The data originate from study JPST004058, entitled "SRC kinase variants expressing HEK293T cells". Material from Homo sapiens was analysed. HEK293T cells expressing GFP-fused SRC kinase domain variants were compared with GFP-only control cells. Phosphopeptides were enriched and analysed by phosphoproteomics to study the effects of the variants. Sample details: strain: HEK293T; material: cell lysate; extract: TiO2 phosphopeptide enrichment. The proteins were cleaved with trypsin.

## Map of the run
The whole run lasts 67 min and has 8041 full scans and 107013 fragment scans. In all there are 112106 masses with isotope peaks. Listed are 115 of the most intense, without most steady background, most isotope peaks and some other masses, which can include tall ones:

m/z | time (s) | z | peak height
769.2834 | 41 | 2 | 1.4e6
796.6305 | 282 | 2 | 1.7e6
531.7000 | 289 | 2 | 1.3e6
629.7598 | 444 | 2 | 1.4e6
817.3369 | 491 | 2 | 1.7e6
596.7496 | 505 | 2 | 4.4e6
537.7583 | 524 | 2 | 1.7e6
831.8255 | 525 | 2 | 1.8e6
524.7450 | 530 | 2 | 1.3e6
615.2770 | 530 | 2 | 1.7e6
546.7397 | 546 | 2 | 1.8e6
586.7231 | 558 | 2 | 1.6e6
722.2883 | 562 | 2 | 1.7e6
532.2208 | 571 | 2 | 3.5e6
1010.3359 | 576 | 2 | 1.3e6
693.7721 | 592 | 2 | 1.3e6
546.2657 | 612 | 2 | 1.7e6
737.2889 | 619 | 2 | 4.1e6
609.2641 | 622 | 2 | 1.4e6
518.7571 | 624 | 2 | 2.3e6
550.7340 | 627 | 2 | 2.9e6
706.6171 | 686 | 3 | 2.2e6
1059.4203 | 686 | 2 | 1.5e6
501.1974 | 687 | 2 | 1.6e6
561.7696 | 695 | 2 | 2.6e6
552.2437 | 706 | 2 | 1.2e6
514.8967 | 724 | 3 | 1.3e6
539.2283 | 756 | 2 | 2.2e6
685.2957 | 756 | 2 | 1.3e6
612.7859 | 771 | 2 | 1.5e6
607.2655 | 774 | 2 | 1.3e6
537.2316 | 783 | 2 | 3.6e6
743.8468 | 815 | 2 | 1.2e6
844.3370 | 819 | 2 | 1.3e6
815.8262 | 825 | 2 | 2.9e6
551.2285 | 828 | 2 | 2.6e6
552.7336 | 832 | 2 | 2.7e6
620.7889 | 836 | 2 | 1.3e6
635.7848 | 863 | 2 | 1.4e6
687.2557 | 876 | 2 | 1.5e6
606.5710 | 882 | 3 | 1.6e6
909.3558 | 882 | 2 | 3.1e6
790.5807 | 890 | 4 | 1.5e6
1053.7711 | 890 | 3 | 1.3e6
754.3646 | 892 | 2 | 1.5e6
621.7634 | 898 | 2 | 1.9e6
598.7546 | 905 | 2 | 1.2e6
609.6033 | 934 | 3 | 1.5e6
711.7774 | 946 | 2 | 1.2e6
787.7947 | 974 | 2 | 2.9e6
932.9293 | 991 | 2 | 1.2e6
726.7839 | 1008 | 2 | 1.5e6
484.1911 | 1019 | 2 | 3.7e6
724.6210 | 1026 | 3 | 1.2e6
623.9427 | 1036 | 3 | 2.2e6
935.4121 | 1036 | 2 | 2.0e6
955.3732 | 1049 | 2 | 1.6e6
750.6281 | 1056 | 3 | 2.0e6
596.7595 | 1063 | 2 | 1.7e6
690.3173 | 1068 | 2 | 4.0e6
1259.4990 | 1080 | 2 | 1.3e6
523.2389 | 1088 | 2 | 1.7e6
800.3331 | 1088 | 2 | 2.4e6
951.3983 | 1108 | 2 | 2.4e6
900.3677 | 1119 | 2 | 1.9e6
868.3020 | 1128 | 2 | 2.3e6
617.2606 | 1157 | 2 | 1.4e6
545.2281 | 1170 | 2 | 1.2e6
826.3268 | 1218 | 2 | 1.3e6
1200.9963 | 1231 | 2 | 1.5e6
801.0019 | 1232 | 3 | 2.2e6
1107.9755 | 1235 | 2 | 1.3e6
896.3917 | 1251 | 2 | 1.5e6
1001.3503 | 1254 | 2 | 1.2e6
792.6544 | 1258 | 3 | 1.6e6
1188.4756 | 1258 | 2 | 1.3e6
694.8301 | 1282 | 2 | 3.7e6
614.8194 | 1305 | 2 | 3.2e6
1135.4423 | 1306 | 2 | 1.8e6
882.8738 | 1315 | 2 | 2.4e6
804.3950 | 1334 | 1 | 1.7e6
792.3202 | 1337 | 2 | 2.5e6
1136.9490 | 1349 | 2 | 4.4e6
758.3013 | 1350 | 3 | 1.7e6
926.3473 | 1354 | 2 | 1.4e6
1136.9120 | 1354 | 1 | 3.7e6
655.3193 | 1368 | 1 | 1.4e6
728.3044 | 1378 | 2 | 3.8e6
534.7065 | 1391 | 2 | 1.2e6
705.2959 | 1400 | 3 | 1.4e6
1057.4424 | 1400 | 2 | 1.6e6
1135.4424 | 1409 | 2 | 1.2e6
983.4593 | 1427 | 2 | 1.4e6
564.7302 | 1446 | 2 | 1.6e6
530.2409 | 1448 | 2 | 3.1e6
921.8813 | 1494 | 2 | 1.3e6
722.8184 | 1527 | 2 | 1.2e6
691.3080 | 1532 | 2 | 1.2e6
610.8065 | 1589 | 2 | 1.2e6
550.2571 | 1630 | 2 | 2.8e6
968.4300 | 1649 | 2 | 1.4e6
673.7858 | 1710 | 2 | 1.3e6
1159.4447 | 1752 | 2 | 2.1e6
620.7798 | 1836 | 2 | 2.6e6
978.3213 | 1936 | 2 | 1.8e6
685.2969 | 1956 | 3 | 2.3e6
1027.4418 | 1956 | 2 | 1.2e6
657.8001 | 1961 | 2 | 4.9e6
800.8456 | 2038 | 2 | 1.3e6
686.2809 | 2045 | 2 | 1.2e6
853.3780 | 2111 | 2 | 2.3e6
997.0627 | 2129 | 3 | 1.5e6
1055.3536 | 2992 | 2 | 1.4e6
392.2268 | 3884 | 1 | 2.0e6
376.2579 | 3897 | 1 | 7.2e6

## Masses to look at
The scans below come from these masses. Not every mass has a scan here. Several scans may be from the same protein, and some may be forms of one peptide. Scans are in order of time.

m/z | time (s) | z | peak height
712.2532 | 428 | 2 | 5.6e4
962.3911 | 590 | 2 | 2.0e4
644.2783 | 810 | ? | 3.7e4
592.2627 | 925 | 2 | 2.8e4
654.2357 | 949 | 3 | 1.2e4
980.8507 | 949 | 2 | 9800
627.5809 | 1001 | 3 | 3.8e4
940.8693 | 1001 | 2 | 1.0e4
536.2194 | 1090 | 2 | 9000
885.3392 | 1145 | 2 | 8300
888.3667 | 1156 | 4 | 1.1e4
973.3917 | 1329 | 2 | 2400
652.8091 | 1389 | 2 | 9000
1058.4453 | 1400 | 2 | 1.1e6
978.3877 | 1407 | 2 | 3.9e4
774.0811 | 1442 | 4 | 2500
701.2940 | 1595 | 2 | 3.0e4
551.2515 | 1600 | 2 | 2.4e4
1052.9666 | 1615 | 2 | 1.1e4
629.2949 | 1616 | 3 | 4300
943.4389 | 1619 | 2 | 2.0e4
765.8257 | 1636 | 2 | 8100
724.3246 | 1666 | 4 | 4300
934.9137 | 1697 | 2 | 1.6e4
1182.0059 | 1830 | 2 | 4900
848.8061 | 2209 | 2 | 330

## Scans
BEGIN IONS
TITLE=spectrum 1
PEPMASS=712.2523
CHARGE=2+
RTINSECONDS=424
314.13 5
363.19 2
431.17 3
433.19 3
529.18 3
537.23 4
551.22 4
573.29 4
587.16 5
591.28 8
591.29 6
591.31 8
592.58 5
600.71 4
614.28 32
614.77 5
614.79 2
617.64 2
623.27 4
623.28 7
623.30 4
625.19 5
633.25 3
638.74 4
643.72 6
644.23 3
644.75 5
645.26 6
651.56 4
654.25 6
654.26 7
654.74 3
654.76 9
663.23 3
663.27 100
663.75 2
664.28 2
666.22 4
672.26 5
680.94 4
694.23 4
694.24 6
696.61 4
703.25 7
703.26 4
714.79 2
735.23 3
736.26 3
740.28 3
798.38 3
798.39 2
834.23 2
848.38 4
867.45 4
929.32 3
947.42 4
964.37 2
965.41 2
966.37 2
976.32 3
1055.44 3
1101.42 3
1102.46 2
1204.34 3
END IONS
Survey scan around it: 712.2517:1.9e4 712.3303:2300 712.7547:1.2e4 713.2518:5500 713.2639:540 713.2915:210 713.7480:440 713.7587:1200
Ion assignments: 363.19 is y3 +STR, 591.29 is y5 +PM, 643.72 is y10++, 666.22 is b5, 625.19 is b10++, 573.29 is y5-H2O, 740.28 is y6-H2O, 964.37 is y8-H3PO4, 1101.42 is y9-H3PO4, 551.22 is y9-H3PO4++, 431.17 is b4-H3PO4, 735.23 is b6-H3PO4, 663.27 is p-H3PO4++, 703.25 is p-H2O++
Interpretation: HSHS[+79.9663]HS[+79.9663]PMSTR - 95%

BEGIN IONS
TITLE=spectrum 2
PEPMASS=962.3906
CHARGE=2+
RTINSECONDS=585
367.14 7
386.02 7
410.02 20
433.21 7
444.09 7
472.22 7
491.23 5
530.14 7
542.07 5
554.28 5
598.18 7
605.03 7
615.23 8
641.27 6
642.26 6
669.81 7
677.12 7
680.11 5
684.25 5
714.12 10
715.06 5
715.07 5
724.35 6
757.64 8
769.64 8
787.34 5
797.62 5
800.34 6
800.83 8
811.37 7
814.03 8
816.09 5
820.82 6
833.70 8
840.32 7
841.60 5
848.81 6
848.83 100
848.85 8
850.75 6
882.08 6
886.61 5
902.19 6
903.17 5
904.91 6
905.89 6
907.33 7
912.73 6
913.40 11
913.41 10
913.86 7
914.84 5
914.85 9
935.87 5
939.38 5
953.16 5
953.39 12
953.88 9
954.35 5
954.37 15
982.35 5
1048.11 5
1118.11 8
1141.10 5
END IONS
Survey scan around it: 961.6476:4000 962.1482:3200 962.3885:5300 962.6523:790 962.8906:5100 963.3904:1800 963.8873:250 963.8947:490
Ion assignments: 684.25 is y8, 848.83 is y24++, 724.35 is b10, 811.37 is b11 +S, 472.22 is y6-H3PO4, 787.34 is y11-H3PO4, 982.35 is y13-NH3, 840.32 is y24-NH3++, 913.40 is p-H3PO4++, 953.39 is p-H2O++, 953.88 is p-NH3++
Interpretation: QVPGGGGGGGSGGGGGSGGGGS[+79.9663]GGGR - 55%; or QVPGGGGGGGSGGGGGS[+79.9663]GGGGSGGGR - 5%

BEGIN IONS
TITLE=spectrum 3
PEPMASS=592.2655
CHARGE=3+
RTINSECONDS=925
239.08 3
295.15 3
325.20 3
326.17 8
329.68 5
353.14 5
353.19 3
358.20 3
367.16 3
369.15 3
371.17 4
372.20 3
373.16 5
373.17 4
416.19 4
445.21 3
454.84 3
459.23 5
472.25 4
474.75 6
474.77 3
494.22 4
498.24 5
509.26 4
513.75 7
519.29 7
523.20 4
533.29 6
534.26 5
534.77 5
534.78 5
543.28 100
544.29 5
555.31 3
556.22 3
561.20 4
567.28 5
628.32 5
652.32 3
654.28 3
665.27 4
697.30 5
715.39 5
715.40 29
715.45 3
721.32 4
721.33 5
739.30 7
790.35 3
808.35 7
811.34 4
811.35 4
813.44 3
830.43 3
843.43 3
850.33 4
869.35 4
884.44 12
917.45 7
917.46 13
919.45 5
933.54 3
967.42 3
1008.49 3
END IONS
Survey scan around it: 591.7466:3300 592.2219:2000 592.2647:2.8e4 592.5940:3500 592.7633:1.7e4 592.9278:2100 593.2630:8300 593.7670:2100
Ion assignments: 739.30 is y7, 967.42 is y9 +VE, 721.33 is b8, 808.35 is b9 +S, 850.33 is y8-H2O, 790.35 is b9-H2O, 445.21 is b10-H2O++
Interpretation: AHSPAEGASVESSS[+79.9663]PGPK - 45%; or AHSPAEGASVESS[+79.9663]SPGPK - 10%; or AHSPAEGASVES[+79.9663]SSPGPK - 5%

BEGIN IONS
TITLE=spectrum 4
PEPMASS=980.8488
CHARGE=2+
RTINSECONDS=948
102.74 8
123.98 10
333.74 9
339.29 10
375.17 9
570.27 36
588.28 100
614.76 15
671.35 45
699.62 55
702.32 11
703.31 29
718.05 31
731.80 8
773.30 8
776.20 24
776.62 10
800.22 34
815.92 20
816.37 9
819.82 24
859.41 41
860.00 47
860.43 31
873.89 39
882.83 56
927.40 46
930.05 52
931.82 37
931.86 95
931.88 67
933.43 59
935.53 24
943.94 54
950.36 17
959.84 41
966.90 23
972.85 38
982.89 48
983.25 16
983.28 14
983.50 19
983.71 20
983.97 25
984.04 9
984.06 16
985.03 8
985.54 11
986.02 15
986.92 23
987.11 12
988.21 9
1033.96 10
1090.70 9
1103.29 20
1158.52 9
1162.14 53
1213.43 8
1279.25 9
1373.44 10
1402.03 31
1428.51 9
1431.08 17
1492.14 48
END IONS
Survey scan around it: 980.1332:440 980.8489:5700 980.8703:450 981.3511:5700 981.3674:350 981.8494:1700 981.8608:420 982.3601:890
Ion assignments: 588.28 is y4, 703.31 is y5 +D, 859.41 is y6 +R, 773.30 is y11++, 1373.44 is b10, 570.27 is y4-H2O, 931.86 is p-H3PO4++
Interpretation: GY[+79.9663]DRGY[+79.9663]DDRDYYSR - 90%

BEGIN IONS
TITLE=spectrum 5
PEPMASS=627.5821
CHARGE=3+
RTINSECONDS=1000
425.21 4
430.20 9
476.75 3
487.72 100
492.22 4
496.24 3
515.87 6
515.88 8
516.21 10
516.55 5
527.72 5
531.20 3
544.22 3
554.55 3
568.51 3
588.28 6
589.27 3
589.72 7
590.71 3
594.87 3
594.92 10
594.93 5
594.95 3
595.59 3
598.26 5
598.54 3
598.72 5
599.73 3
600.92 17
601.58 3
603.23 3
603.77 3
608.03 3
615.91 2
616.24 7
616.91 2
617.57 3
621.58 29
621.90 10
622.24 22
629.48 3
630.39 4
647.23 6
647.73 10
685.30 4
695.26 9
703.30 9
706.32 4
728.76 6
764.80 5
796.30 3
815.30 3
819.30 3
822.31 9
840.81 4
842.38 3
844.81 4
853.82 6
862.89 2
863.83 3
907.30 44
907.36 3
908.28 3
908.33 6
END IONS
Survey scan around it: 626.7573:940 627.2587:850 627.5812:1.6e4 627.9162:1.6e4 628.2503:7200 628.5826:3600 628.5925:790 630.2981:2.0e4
Ion assignments: 425.21 is y3 +YSR, 588.28 is y4 +Y, 703.30 is y5 +D, 430.20 is y6++ +R, 487.72 is y7++ +D, 695.26 is y10++ +GY[+79.9663]D, 515.87 is y11+++ +R, 492.22 is b4, 907.30 is b7 +GY[+79.9663]D, 589.72 is b9++ +DR, 647.23 is b10++ +D, 728.76 is b11++ +Y, 853.82 is b13++ +YS, 842.38 is y6-NH3, 764.80 is y11-NH3++, 822.31 is y12-NH3++, 844.81 is b13-H2O++, 594.92 is p-H3PO4+++, 621.58 is p-H2O+++, 621.90 is p-NH3+++, 598.26 is RDYY internal, 516.21 is y11+++ isotope
Interpretation: GYDRGY[+79.9663]DDRDYYSR - 98%

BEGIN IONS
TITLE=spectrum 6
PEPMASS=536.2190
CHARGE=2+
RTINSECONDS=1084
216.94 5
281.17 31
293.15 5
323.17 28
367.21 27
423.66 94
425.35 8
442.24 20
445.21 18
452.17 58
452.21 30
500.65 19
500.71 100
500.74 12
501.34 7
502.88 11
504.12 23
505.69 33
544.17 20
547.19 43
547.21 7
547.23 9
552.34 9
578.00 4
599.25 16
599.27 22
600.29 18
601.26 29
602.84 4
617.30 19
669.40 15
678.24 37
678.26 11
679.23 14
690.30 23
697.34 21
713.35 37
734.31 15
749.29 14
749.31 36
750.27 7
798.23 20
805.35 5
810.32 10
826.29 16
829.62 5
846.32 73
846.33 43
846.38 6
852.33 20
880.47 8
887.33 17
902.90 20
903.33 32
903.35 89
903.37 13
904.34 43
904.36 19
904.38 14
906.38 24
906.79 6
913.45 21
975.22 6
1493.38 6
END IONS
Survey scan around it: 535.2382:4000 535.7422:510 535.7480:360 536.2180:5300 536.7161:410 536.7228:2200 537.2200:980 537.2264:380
Ion assignments: 547.19 is y3 +Y[+79.9663]ER, 678.24 is y4 +M, 846.32 is y6 +PA, 423.66 is y6++, 903.35 is y7 +G, 452.17 is y7++, 500.71 is y8++ +P, 323.17 is b4, 750.27 is b7-H2O
Interpretation: APGPAMY[+79.9663]ER - 99%

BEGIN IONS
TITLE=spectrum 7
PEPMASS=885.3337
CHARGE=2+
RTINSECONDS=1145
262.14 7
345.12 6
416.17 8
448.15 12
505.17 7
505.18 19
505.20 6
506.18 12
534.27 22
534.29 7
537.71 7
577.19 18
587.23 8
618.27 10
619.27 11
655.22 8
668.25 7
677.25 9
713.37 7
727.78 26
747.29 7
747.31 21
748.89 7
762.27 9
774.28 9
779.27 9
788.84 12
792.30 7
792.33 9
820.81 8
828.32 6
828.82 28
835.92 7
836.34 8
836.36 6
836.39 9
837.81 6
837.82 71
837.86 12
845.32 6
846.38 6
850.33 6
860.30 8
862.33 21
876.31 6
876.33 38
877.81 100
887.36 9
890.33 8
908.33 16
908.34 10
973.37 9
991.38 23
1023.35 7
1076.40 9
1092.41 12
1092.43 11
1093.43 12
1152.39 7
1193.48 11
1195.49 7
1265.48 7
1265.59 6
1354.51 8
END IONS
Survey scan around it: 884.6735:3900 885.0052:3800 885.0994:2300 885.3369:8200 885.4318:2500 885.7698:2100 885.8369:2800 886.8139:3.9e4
Ion assignments: 505.18 is y3 +Y[+79.9663]SR, 618.27 is y4 +I, 747.31 is y5 +E, 862.33 is y6 +D, 991.38 is y7 +E, 1092.43 is y8 +T, 1193.48 is y9 +T, 677.25 is y10++ +C[+57.0215], 727.78 is y11++ +T, 792.30 is y12++ +E, 577.19 is b5, 779.27 is b7 +TT, 908.33 is b8 +E, 1023.35 is b9 +D, 1152.39 is b10 +E, 1265.48 is b11 +I, 845.32 is y6-NH3, 973.37 is y7-H2O, 537.71 is y8-H2O++, 668.25 is y10-H2O++, 890.33 is b8-H2O, 836.34 is p-H3PO4++, 876.33 is p-H2O++, 1093.43 is y8 isotope
Interpretation: GEETC[+57.0215]TTEDEIY[+79.9663]SR - 99%

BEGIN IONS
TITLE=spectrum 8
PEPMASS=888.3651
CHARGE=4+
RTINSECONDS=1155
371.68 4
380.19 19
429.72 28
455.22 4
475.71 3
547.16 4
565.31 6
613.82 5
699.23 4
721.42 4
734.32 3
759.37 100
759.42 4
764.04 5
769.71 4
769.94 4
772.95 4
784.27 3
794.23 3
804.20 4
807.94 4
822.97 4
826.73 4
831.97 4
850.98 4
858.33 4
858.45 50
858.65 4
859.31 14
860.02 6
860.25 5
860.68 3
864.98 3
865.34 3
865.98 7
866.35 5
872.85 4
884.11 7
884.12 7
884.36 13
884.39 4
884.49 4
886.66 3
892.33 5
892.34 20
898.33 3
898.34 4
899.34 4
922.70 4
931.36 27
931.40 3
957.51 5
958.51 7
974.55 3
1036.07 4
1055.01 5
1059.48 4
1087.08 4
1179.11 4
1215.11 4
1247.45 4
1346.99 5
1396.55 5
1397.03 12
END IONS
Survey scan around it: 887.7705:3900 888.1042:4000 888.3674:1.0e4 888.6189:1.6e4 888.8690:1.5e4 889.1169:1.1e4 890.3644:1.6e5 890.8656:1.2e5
Ion assignments: nothing assigned
Interpretation: none found

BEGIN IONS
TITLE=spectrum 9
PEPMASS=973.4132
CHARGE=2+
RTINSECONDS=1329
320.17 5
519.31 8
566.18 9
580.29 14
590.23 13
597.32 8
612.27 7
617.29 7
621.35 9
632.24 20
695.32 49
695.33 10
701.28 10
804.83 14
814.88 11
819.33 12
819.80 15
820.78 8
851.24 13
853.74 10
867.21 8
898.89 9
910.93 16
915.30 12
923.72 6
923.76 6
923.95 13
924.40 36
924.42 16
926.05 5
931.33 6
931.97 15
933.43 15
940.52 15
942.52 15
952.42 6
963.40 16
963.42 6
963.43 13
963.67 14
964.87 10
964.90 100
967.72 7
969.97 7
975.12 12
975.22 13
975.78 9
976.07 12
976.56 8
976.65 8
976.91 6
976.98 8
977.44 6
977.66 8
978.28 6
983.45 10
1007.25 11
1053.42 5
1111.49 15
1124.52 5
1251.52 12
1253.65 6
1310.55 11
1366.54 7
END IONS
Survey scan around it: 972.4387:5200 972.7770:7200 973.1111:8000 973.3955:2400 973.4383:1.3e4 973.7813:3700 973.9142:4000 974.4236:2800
Ion assignments: 1251.52 is y11, 320.17 is b2 +YR, 580.29 is b4 +PY, 695.32 is b5 +D, 1366.54 is b12, 804.83 is b14++ +QN, 963.43 is b9-H3PO4, 924.42 is p-H3PO4++, 964.90 is p-NH3++
Interpretation: YRPYDGAAS[+79.9663]AYAQNYR - 65%; or YRPYDGAASAY[+79.9663]AQNYR - 20%

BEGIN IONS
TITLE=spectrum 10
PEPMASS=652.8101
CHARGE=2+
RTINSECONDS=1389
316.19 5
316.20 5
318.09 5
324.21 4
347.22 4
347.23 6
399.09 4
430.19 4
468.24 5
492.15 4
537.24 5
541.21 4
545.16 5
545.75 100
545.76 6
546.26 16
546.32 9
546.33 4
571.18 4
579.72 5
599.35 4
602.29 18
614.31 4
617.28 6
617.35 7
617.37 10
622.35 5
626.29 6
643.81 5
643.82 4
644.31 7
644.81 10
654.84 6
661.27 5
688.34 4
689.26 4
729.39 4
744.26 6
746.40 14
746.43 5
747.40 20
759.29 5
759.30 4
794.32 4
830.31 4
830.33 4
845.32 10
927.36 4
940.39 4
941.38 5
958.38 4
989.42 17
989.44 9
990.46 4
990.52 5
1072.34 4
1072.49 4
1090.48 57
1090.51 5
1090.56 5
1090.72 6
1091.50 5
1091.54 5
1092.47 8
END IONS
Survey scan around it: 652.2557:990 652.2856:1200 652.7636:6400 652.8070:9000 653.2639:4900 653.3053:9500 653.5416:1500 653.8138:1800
Ion assignments: 347.23 is y3 +TVK, 546.33 is y5 +AQ, 617.37 is y6 +A, 746.40 is y7 +E, 989.42 is y8 +Y[+79.9663], 1090.48 is y9 +T, 545.75 is y9++, 602.29 is y10++ +I, 316.19 is b3 +TIT, 759.30 is b6 +Y[+79.9663]EA, 830.33 is b7 +A, 958.38 is b8 +Q, 599.35 is y6-H2O, 729.39 is y7-NH3, 1072.49 is y9-H2O, 541.21 is b4-H2O, 940.39 is b8-H2O, 941.38 is b8-NH3, 643.81 is p-H2O++, 644.31 is p-NH3++, 545.16 is TY[+79.9663]EA internal, 644.81 is p-NH3++ isotope
Interpretation: TITY[+79.9663]EAAQTVK - 99%

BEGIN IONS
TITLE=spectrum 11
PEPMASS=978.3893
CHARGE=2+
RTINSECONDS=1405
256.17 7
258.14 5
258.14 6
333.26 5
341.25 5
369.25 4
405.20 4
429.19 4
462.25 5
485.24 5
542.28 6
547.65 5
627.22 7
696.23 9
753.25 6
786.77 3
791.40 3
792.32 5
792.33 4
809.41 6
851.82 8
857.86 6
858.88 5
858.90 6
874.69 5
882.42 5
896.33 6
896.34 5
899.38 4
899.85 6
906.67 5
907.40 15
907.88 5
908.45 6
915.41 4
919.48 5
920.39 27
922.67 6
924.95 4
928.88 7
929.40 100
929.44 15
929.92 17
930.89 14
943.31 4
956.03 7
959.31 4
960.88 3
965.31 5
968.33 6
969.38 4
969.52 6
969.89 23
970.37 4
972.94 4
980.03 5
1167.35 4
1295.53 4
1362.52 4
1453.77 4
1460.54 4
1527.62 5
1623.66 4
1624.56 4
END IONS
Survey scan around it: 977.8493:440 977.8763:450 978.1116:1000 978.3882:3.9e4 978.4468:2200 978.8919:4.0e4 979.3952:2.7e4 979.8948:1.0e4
Ion assignments: 462.25 is y4, 791.40 is y7 +SEI, 627.22 is b5, 547.65 is b9++, 1527.62 is y14-H2O, 696.23 is b6-H3PO4, 753.25 is b7-H3PO4, 896.33 is b16-H2O++, 929.40 is p-H3PO4++, 969.38 is p-H2O++, 969.89 is p-NH3++
Interpretation: RSS[+79.9663]DTS[+79.9663]GNEASEIESVK - 30%; or RSSDT[+79.9663]S[+79.9663]GNEASEIESVK - 25%; or RS[+79.9663]SDTS[+79.9663]GNEASEIESVK - 20%

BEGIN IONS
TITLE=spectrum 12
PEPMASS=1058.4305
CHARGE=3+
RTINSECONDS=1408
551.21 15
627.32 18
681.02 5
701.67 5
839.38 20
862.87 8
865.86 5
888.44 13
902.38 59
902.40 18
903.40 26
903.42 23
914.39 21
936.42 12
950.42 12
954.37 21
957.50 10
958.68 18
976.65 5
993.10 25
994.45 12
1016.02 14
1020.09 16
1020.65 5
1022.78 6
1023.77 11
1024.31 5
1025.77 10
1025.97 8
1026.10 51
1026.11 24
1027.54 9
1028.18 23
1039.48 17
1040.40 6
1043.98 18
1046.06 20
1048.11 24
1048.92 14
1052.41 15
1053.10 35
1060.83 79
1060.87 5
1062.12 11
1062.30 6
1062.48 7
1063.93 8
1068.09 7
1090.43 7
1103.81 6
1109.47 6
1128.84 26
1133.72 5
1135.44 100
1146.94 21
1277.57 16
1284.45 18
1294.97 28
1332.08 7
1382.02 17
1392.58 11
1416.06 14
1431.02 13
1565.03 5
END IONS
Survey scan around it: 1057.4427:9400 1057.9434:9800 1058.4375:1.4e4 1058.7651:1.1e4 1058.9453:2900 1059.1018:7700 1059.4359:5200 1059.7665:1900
Ion assignments: nothing assigned
Interpretation: unassigned

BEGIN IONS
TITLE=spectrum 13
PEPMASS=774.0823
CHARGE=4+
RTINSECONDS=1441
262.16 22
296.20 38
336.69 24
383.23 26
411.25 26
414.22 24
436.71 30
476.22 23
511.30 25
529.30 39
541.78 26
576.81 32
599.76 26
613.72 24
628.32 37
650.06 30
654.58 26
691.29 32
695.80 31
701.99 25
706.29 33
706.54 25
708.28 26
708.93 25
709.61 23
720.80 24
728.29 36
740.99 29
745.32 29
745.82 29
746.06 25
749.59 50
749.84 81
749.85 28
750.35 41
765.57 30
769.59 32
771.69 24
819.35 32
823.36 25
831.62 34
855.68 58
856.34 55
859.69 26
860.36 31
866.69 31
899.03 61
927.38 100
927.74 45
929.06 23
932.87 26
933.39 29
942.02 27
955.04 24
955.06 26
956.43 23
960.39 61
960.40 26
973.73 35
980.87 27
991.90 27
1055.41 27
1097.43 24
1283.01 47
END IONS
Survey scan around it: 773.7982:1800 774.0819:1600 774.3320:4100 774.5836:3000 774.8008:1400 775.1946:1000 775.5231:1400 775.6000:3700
Ion assignments: 411.25 is y3 +VHR, 414.22 is y7++, 720.80 is y12++, 1283.01 is y22++, 855.68 is y22+++, 927.38 is y24+++ +SQ, 960.39 is y25+++ +V, 745.82 is y26++++ +T, 529.30 is b5, 973.73 is b26+++, 819.35 is y14-H3PO4++, 980.87 is y16-H2O++, 296.20 is b3-H2O, 383.23 is b4-H2O, 511.30 is b5-H2O, 749.59 is p-H3PO4++++, 769.59 is p-H2O++++, 746.06 is y26++++ isotope, 749.84 is p-H3PO4++++ isotope, 749.85 is p-H3PO4++++ isotope
Interpretation: LTVSQGNTSVQQDKS[+79.9663]DES[+79.9663]DSSLSEVHR - 15%; or LTVSQGNTSVQQDKSDES[+79.9663]DS[+79.9663]SLSEVHR - 15%; or LTVSQGNTSVQQDKSDES[+79.9663]DSS[+79.9663]LSEVHR - 5%; or LTVSQGNTSVQQDKSDES[+79.9663]DSSLS[+79.9663]EVHR - 5%

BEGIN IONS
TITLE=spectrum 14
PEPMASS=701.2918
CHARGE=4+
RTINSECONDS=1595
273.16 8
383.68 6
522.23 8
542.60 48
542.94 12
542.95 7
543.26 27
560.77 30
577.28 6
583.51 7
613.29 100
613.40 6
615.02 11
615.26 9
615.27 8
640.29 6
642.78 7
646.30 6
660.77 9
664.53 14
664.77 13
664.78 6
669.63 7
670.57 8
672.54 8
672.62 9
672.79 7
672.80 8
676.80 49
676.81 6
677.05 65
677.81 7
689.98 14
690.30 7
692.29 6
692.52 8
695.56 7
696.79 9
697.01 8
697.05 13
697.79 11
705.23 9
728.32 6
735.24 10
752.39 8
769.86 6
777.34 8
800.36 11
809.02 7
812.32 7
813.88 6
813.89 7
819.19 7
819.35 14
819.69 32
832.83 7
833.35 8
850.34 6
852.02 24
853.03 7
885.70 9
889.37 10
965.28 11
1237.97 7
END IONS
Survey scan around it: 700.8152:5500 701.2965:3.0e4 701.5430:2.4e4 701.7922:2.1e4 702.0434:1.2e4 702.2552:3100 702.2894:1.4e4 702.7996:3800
Ion assignments: 273.16 is y4++, 560.77 is y9++, 542.60 is y13+++, 613.29 is y15+++ +PD, 689.98 is y17+++ +DD, 728.32 is y18+++ +D, 777.34 is y19+++ +F, 852.02 is y21+++ +GS[+79.9663], 885.70 is y22+++ +T, 735.24 is b6, 965.28 is b8 +DD, 522.23 is b5-H3PO4, 676.80 is p-H3PO4++++, 696.79 is p-H2O++++, 697.05 is p-NH3++++, 677.05 is p-H3PO4++++ isotope
Interpretation: FTGS[+79.9663]FDDDPDPHRDPYGEEVDRR - 55%; or FT[+79.9663]GSFDDDPDPHRDPYGEEVDRR - 30%

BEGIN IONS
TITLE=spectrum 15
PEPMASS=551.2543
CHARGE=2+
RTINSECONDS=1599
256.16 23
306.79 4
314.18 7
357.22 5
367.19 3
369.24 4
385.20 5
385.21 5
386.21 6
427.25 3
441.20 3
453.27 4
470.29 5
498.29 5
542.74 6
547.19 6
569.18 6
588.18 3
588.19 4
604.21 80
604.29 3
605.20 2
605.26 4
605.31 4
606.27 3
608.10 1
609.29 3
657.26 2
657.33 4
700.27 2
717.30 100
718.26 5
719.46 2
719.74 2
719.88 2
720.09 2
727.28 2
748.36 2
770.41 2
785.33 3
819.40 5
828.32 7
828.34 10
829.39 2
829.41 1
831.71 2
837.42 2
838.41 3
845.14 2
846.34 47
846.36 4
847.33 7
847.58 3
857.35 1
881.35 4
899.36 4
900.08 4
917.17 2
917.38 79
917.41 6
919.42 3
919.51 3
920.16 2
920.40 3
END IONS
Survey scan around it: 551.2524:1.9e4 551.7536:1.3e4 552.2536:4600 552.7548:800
Ion assignments: 547.19 is y3 +Y[+79.9663]ER, 604.21 is y4 +G, 717.30 is y5 +L, 846.34 is y6 +E, 917.38 is y7 +A, 256.16 is b3 +ALA, 385.21 is b4 +E, 498.29 is b5 +L, 700.27 is y5-NH3, 828.34 is y6-H2O, 899.36 is y7-H2O, 357.22 is a4, 542.74 is p-NH3++, 427.25 is LAEL internal
Interpretation: ALAELGY[+79.9663]ER - 99%

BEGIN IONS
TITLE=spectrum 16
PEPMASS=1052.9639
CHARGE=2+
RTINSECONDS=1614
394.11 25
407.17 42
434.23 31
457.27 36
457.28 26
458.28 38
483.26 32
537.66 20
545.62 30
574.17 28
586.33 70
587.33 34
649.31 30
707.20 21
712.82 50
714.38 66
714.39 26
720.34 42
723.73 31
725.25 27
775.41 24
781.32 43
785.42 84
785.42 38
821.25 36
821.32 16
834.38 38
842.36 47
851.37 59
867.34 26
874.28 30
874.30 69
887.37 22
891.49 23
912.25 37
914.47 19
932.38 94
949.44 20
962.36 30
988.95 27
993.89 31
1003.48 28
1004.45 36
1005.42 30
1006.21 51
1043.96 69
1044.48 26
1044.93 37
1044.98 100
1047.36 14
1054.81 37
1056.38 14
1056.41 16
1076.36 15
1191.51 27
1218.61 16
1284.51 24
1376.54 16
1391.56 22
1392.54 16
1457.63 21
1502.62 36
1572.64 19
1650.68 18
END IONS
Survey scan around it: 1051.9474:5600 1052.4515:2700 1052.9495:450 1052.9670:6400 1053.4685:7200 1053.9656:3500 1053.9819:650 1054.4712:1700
Ion assignments: 457.27 is y4, 714.38 is y6 +QE, 785.42 is y7 +A, 1457.63 is y12, 1572.64 is y13 +D, 932.38 is y15++ +YQ, 988.95 is y16++ +L, 1391.56 is b11, 842.36 is y14-NH3++, 874.30 is b6-NH3, 1076.36 is b8-NH3, 1043.96 is p-H2O++
Interpretation: QLYQDY[+79.9663]SDVQAQEPNVK - 85%

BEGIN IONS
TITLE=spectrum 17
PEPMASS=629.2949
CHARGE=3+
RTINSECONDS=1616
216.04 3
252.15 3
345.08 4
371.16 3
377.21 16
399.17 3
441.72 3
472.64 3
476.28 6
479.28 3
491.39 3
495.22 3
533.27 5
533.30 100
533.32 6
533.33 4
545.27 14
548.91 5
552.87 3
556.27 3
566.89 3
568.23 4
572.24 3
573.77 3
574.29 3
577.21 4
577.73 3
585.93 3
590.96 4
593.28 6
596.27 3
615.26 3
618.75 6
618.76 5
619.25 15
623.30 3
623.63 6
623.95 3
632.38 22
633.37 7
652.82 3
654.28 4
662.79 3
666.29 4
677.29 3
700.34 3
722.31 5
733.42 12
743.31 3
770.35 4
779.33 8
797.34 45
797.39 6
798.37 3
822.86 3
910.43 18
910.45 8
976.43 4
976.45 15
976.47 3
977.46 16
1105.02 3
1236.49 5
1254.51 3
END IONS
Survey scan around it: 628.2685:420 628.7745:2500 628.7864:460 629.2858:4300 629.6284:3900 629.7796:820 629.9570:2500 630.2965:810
Ion assignments: 377.21 is y3 +TTR, 476.28 is y4 +V, 533.30 is y5 +G, 632.38 is y6 +V, 733.42 is y7 +T, 976.45 is y8 +Y[+79.9663], 545.27 is y9++ +I, 573.77 is y10++ +G, 652.82 is y12++ +TG, 495.22 is b4, 797.34 is b8, 399.17 is b8++, 910.43 is b9 +I, 1254.51 is b11 +Y[+79.9663]T, 677.29 is b12++ +V, 593.28 is y11-H2O++, 722.31 is b7-H2O, 779.33 is b8-H2O, 568.23 is b10-H2O++, 1236.49 is b11-H2O, 618.75 is b11-H2O++, 623.30 is p-H2O+++, 345.08 is Y[+79.9663]T internal, 623.63 is p-H2O+++ isotope
Interpretation: IHEDSTGGIY[+79.9663]TVGVTTR - 99%

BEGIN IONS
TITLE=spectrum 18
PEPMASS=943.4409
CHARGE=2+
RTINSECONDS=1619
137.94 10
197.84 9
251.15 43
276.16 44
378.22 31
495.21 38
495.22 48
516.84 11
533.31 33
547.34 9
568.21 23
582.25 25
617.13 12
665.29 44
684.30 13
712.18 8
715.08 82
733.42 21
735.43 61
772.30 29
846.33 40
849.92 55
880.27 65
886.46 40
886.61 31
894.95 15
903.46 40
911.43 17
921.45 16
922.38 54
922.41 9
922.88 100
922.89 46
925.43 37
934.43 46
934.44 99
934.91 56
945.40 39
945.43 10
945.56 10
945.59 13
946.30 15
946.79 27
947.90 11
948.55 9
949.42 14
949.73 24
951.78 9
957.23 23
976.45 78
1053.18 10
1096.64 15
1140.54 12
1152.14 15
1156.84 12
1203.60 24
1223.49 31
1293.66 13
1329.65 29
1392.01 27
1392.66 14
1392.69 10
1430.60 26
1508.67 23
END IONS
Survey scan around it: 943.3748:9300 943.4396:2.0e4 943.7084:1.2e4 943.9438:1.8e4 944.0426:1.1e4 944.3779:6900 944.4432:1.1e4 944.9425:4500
Same neutral mass as scan 17, in a different charge state and at about the same time. Recurring here: scan 17's b4, y5, y7 and y8.
Ion assignments: 533.31 is y5, 733.42 is y7 +TV, 976.45 is y8 +Y[+79.9663], 1203.60 is y11 +GGI, 251.15 is b2 +IH, 495.22 is b4 +ED, 582.25 is b5 +S, 665.29 is b6-H2O, 934.44 is p-H2O++, 934.91 is p-NH3++
Interpretation: IHEDSTGGIY[+79.9663]TVGVTTR - 90%

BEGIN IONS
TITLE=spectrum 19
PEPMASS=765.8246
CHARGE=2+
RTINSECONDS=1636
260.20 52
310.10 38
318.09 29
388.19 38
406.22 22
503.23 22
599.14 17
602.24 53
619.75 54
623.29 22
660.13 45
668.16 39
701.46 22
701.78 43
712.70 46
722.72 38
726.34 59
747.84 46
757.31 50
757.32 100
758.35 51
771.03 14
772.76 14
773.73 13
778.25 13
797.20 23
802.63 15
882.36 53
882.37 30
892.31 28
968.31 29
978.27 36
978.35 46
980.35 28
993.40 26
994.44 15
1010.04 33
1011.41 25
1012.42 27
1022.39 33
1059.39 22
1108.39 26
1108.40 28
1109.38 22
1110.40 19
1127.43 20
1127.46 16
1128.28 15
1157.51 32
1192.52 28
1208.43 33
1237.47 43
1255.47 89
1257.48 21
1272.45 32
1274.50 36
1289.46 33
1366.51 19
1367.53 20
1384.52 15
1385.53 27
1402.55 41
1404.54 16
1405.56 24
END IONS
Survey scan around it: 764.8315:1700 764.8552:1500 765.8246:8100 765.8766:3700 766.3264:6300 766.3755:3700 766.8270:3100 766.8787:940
Ion assignments: 260.20 is y2 +LK, 882.36 is y6, 1011.41 is y7 +E, 1255.47 is y9 +ED, 1402.55 is y10 +F, 701.78 is y10++, 892.31 is b6, 1108.39 is b8 +SE, 1384.52 is b10 +YL, 993.40 is y7-H2O, 1237.47 is y9-H2O, 1385.53 is y10-NH3, 388.19 is b3-NH3, 1366.51 is b10-H2O, 1367.53 is b10-NH3, 757.31 is p-NH3++, 1012.42 is y7 isotope
Interpretation: KFEDEY[+79.9663]SEYLK - 98%

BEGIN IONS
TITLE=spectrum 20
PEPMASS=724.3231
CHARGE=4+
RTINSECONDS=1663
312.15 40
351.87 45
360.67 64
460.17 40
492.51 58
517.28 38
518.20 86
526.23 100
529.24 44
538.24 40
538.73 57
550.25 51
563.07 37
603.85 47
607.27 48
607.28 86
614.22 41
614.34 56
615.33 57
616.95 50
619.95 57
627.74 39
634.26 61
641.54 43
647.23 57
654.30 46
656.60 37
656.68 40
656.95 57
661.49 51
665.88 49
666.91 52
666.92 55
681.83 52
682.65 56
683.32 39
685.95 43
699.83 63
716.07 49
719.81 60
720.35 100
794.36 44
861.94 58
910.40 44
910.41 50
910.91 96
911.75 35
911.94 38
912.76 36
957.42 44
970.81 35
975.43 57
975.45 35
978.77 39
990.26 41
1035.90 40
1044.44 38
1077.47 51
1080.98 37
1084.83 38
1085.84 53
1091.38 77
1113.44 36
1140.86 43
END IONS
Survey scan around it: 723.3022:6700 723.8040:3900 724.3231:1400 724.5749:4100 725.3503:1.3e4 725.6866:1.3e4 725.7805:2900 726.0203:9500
Ion assignments: 910.41 is y16++, 607.28 is y16+++, 526.23 is b5, 312.15 is b6++ +P, 360.67 is b7++ +P, 538.24 is b10++ +PEE, 529.24 is b10-H2O++, 699.83 is p-H3PO4++++, 719.81 is p-H2O++++, 910.91 is y16++ isotope
Interpretation: SEHTAPPPEEPTDKS[+79.9663]PEAEDPLGVER - 40%

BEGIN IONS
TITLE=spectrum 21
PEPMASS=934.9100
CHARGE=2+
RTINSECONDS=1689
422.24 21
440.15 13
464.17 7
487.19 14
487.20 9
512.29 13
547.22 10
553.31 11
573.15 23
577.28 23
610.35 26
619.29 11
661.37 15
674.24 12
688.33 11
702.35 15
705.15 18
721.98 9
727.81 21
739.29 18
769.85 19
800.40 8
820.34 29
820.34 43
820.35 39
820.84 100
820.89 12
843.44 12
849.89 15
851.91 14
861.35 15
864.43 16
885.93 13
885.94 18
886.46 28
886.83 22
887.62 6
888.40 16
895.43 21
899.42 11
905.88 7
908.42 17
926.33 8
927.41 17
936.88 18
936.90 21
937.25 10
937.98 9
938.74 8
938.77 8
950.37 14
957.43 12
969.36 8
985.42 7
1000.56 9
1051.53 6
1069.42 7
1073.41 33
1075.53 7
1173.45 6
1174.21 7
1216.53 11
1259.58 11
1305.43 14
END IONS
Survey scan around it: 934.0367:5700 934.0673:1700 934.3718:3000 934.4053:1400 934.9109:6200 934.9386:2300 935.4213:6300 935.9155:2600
Ion assignments: 487.19 is y3 +Y[+79.9663]PK, 800.40 is y6 +VTL, 820.34 is y13++, 553.31 is b5, 888.40 is b8 +GYD, 1069.42 is b9 +T[+79.9663], 885.93 is p-H3PO4++
Interpretation: TKPPEGYDT[+79.9663]VTLY[+79.9663]PK - 55%; or TKPPEGY[+79.9663]DTVTLY[+79.9663]PK - 30%

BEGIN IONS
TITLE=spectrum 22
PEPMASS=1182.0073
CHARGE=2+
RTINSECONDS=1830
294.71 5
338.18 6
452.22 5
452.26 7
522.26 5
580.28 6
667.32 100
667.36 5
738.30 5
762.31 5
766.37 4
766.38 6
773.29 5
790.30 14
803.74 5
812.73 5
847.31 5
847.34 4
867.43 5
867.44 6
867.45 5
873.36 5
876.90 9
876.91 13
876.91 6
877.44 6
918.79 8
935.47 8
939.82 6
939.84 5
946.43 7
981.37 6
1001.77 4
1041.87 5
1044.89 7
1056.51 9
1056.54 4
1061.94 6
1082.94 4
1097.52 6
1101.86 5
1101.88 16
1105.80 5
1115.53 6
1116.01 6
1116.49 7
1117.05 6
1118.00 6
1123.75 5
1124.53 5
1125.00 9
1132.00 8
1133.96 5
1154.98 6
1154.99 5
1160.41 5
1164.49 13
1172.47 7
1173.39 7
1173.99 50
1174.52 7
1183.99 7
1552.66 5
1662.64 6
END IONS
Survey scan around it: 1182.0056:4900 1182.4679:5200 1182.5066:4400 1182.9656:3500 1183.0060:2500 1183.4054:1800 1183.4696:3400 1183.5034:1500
Ion assignments: 338.18 is y2 +YR, 452.22 is y3 +N, 580.28 is y4 +Q, 667.32 is y5 +S, 766.38 is y6 +V, 867.43 is y7 +T, 1097.52 is y9 +ET, 876.91 is y16++, 790.30 is b7-NH3, 766.37 is b8-H3PO4, 847.31 is b8-NH3
Interpretation: QIDSS[+79.9663]PVGGETDETTVSQNYR - 65%; or QIDS[+79.9663]SPVGGETDETTVSQNYR - 25%

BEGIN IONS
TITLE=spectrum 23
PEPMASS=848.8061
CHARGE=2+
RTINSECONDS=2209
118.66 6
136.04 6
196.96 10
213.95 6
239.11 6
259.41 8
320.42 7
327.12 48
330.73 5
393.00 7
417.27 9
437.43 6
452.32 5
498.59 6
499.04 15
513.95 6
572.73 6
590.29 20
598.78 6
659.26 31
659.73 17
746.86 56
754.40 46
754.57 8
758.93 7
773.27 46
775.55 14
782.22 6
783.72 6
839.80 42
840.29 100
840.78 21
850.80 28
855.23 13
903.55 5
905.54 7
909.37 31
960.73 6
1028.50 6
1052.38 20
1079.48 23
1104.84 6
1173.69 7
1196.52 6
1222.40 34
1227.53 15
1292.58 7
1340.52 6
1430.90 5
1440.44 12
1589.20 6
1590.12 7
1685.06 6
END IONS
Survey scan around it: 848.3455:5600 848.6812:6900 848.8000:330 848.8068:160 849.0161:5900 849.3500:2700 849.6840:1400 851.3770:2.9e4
Ion assignments: 773.27 is y6, 1222.40 is y9 +HMT[+79.9663], 1052.38 is b9, 839.80 is p-H2O++, 840.29 is p-NH3++
Interpretation: SSVNSHMT[+79.9663]QS[+79.9663]TDSR - 10%; or SSVNSHMT[+79.9663]QST[+79.9663]DSR - 10%; or S[+79.9663]SVNS[+79.9663]HMTQSTDSR - 10%; or SSVNSHMT[+79.9663]QSTDS[+79.9663]R - 5%

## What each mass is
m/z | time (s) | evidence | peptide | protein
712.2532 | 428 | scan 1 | HSHS[+79.9663]HS[+79.9663]PMSTR | TRA2B
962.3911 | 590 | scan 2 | QVPGGGGGGGSGGGGGSGGGGS[+79.9663]GGGR (uncertain) | SRP68, if the peptide is right
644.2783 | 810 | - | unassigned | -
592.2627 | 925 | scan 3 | AHSPAEGASVESSS[+79.9663]PGPK (only a guess) | FLCN, if the peptide is right
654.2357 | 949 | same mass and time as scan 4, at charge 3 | GY[+79.9663]DRGY[+79.9663]DDRDYYSR | TRA2B
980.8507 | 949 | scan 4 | GY[+79.9663]DRGY[+79.9663]DDRDYYSR | TRA2B
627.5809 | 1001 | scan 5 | GYDRGY[+79.9663]DDRDYYSR | TRA2B
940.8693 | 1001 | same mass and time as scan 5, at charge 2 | GYDRGY[+79.9663]DDRDYYSR | TRA2B
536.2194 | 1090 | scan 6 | APGPAMY[+79.9663]ER | MSANTD2
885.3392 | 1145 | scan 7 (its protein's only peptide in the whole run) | GEETC[+57.0215]TTEDEIY[+79.9663]SR | ZNF615 (rests on one peptide)
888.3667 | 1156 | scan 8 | unassigned | -
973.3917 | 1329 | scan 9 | YRPYDGAAS[+79.9663]AYAQNYR (site uncertain) | SEC16A
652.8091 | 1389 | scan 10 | TITY[+79.9663]EAAQTVK | a variant or close relative of EPB41
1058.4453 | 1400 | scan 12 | unassigned | -
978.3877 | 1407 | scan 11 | RSS[+79.9663]DTS[+79.9663]GNEASEIESVK (only a guess) | CENPU, if the peptide is right
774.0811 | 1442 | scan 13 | LTVSQGNTSVQQDKS[+79.9663]DES[+79.9663]DSSLSEVHR (only a guess) | KIF21A, if the peptide is right
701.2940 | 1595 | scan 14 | FTGS[+79.9663]FDDDPDPHRDPYGEEVDRR (site uncertain) | SEC16A
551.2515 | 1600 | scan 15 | ALAELGY[+79.9663]ER | MSANTD2
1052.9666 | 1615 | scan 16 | QLYQDY[+79.9663]SDVQAQEPNVK | CENPU
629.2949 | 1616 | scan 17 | IHEDSTGGIY[+79.9663]TVGVTTR | KIF21A
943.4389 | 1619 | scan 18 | IHEDSTGGIY[+79.9663]TVGVTTR | KIF21A
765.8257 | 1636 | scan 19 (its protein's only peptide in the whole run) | KFEDEY[+79.9663]SEYLK | PPIL3 (rests on one peptide)
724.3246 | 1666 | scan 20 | SEHTAPPPEEPTDKS[+79.9663]PEAEDPLGVER (only a guess) | ZNF512B, if the peptide is right
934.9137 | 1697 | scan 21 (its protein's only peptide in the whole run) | TKPPEGYDT[+79.9663]VTLY[+79.9663]PK (site uncertain) | PDLIM3 (rests on one peptide)
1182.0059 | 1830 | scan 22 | QIDSS[+79.9663]PVGGETDETTVSQNYR (site uncertain) | SEC16A
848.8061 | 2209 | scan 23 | SSVNSHMT[+79.9663]QS[+79.9663]TDSR (only a guess) | CDKN2AIP, if the peptide is right

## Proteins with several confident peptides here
- Scans 1, 4 and 5: 2 peptides of Transformer-2 protein homolog beta (TRA2B, P62995). These scans cover residues 94-104 and 225-238 of its 288 residues.
- Scans 6 and 15: 2 peptides of Myb/SANT-like DNA-binding domain-containing protein 2 (MSANTD2, Q6P1R3). These scans cover residues 140-148 and 152-160 of its 559 residues.
- Scans 9, 14 and 22: 3 peptides of Protein transport protein Sec16A (SEC16A, O15027). These scans cover residues 565-585, 1199-1214 and 1324-1346 of its 2357 residues.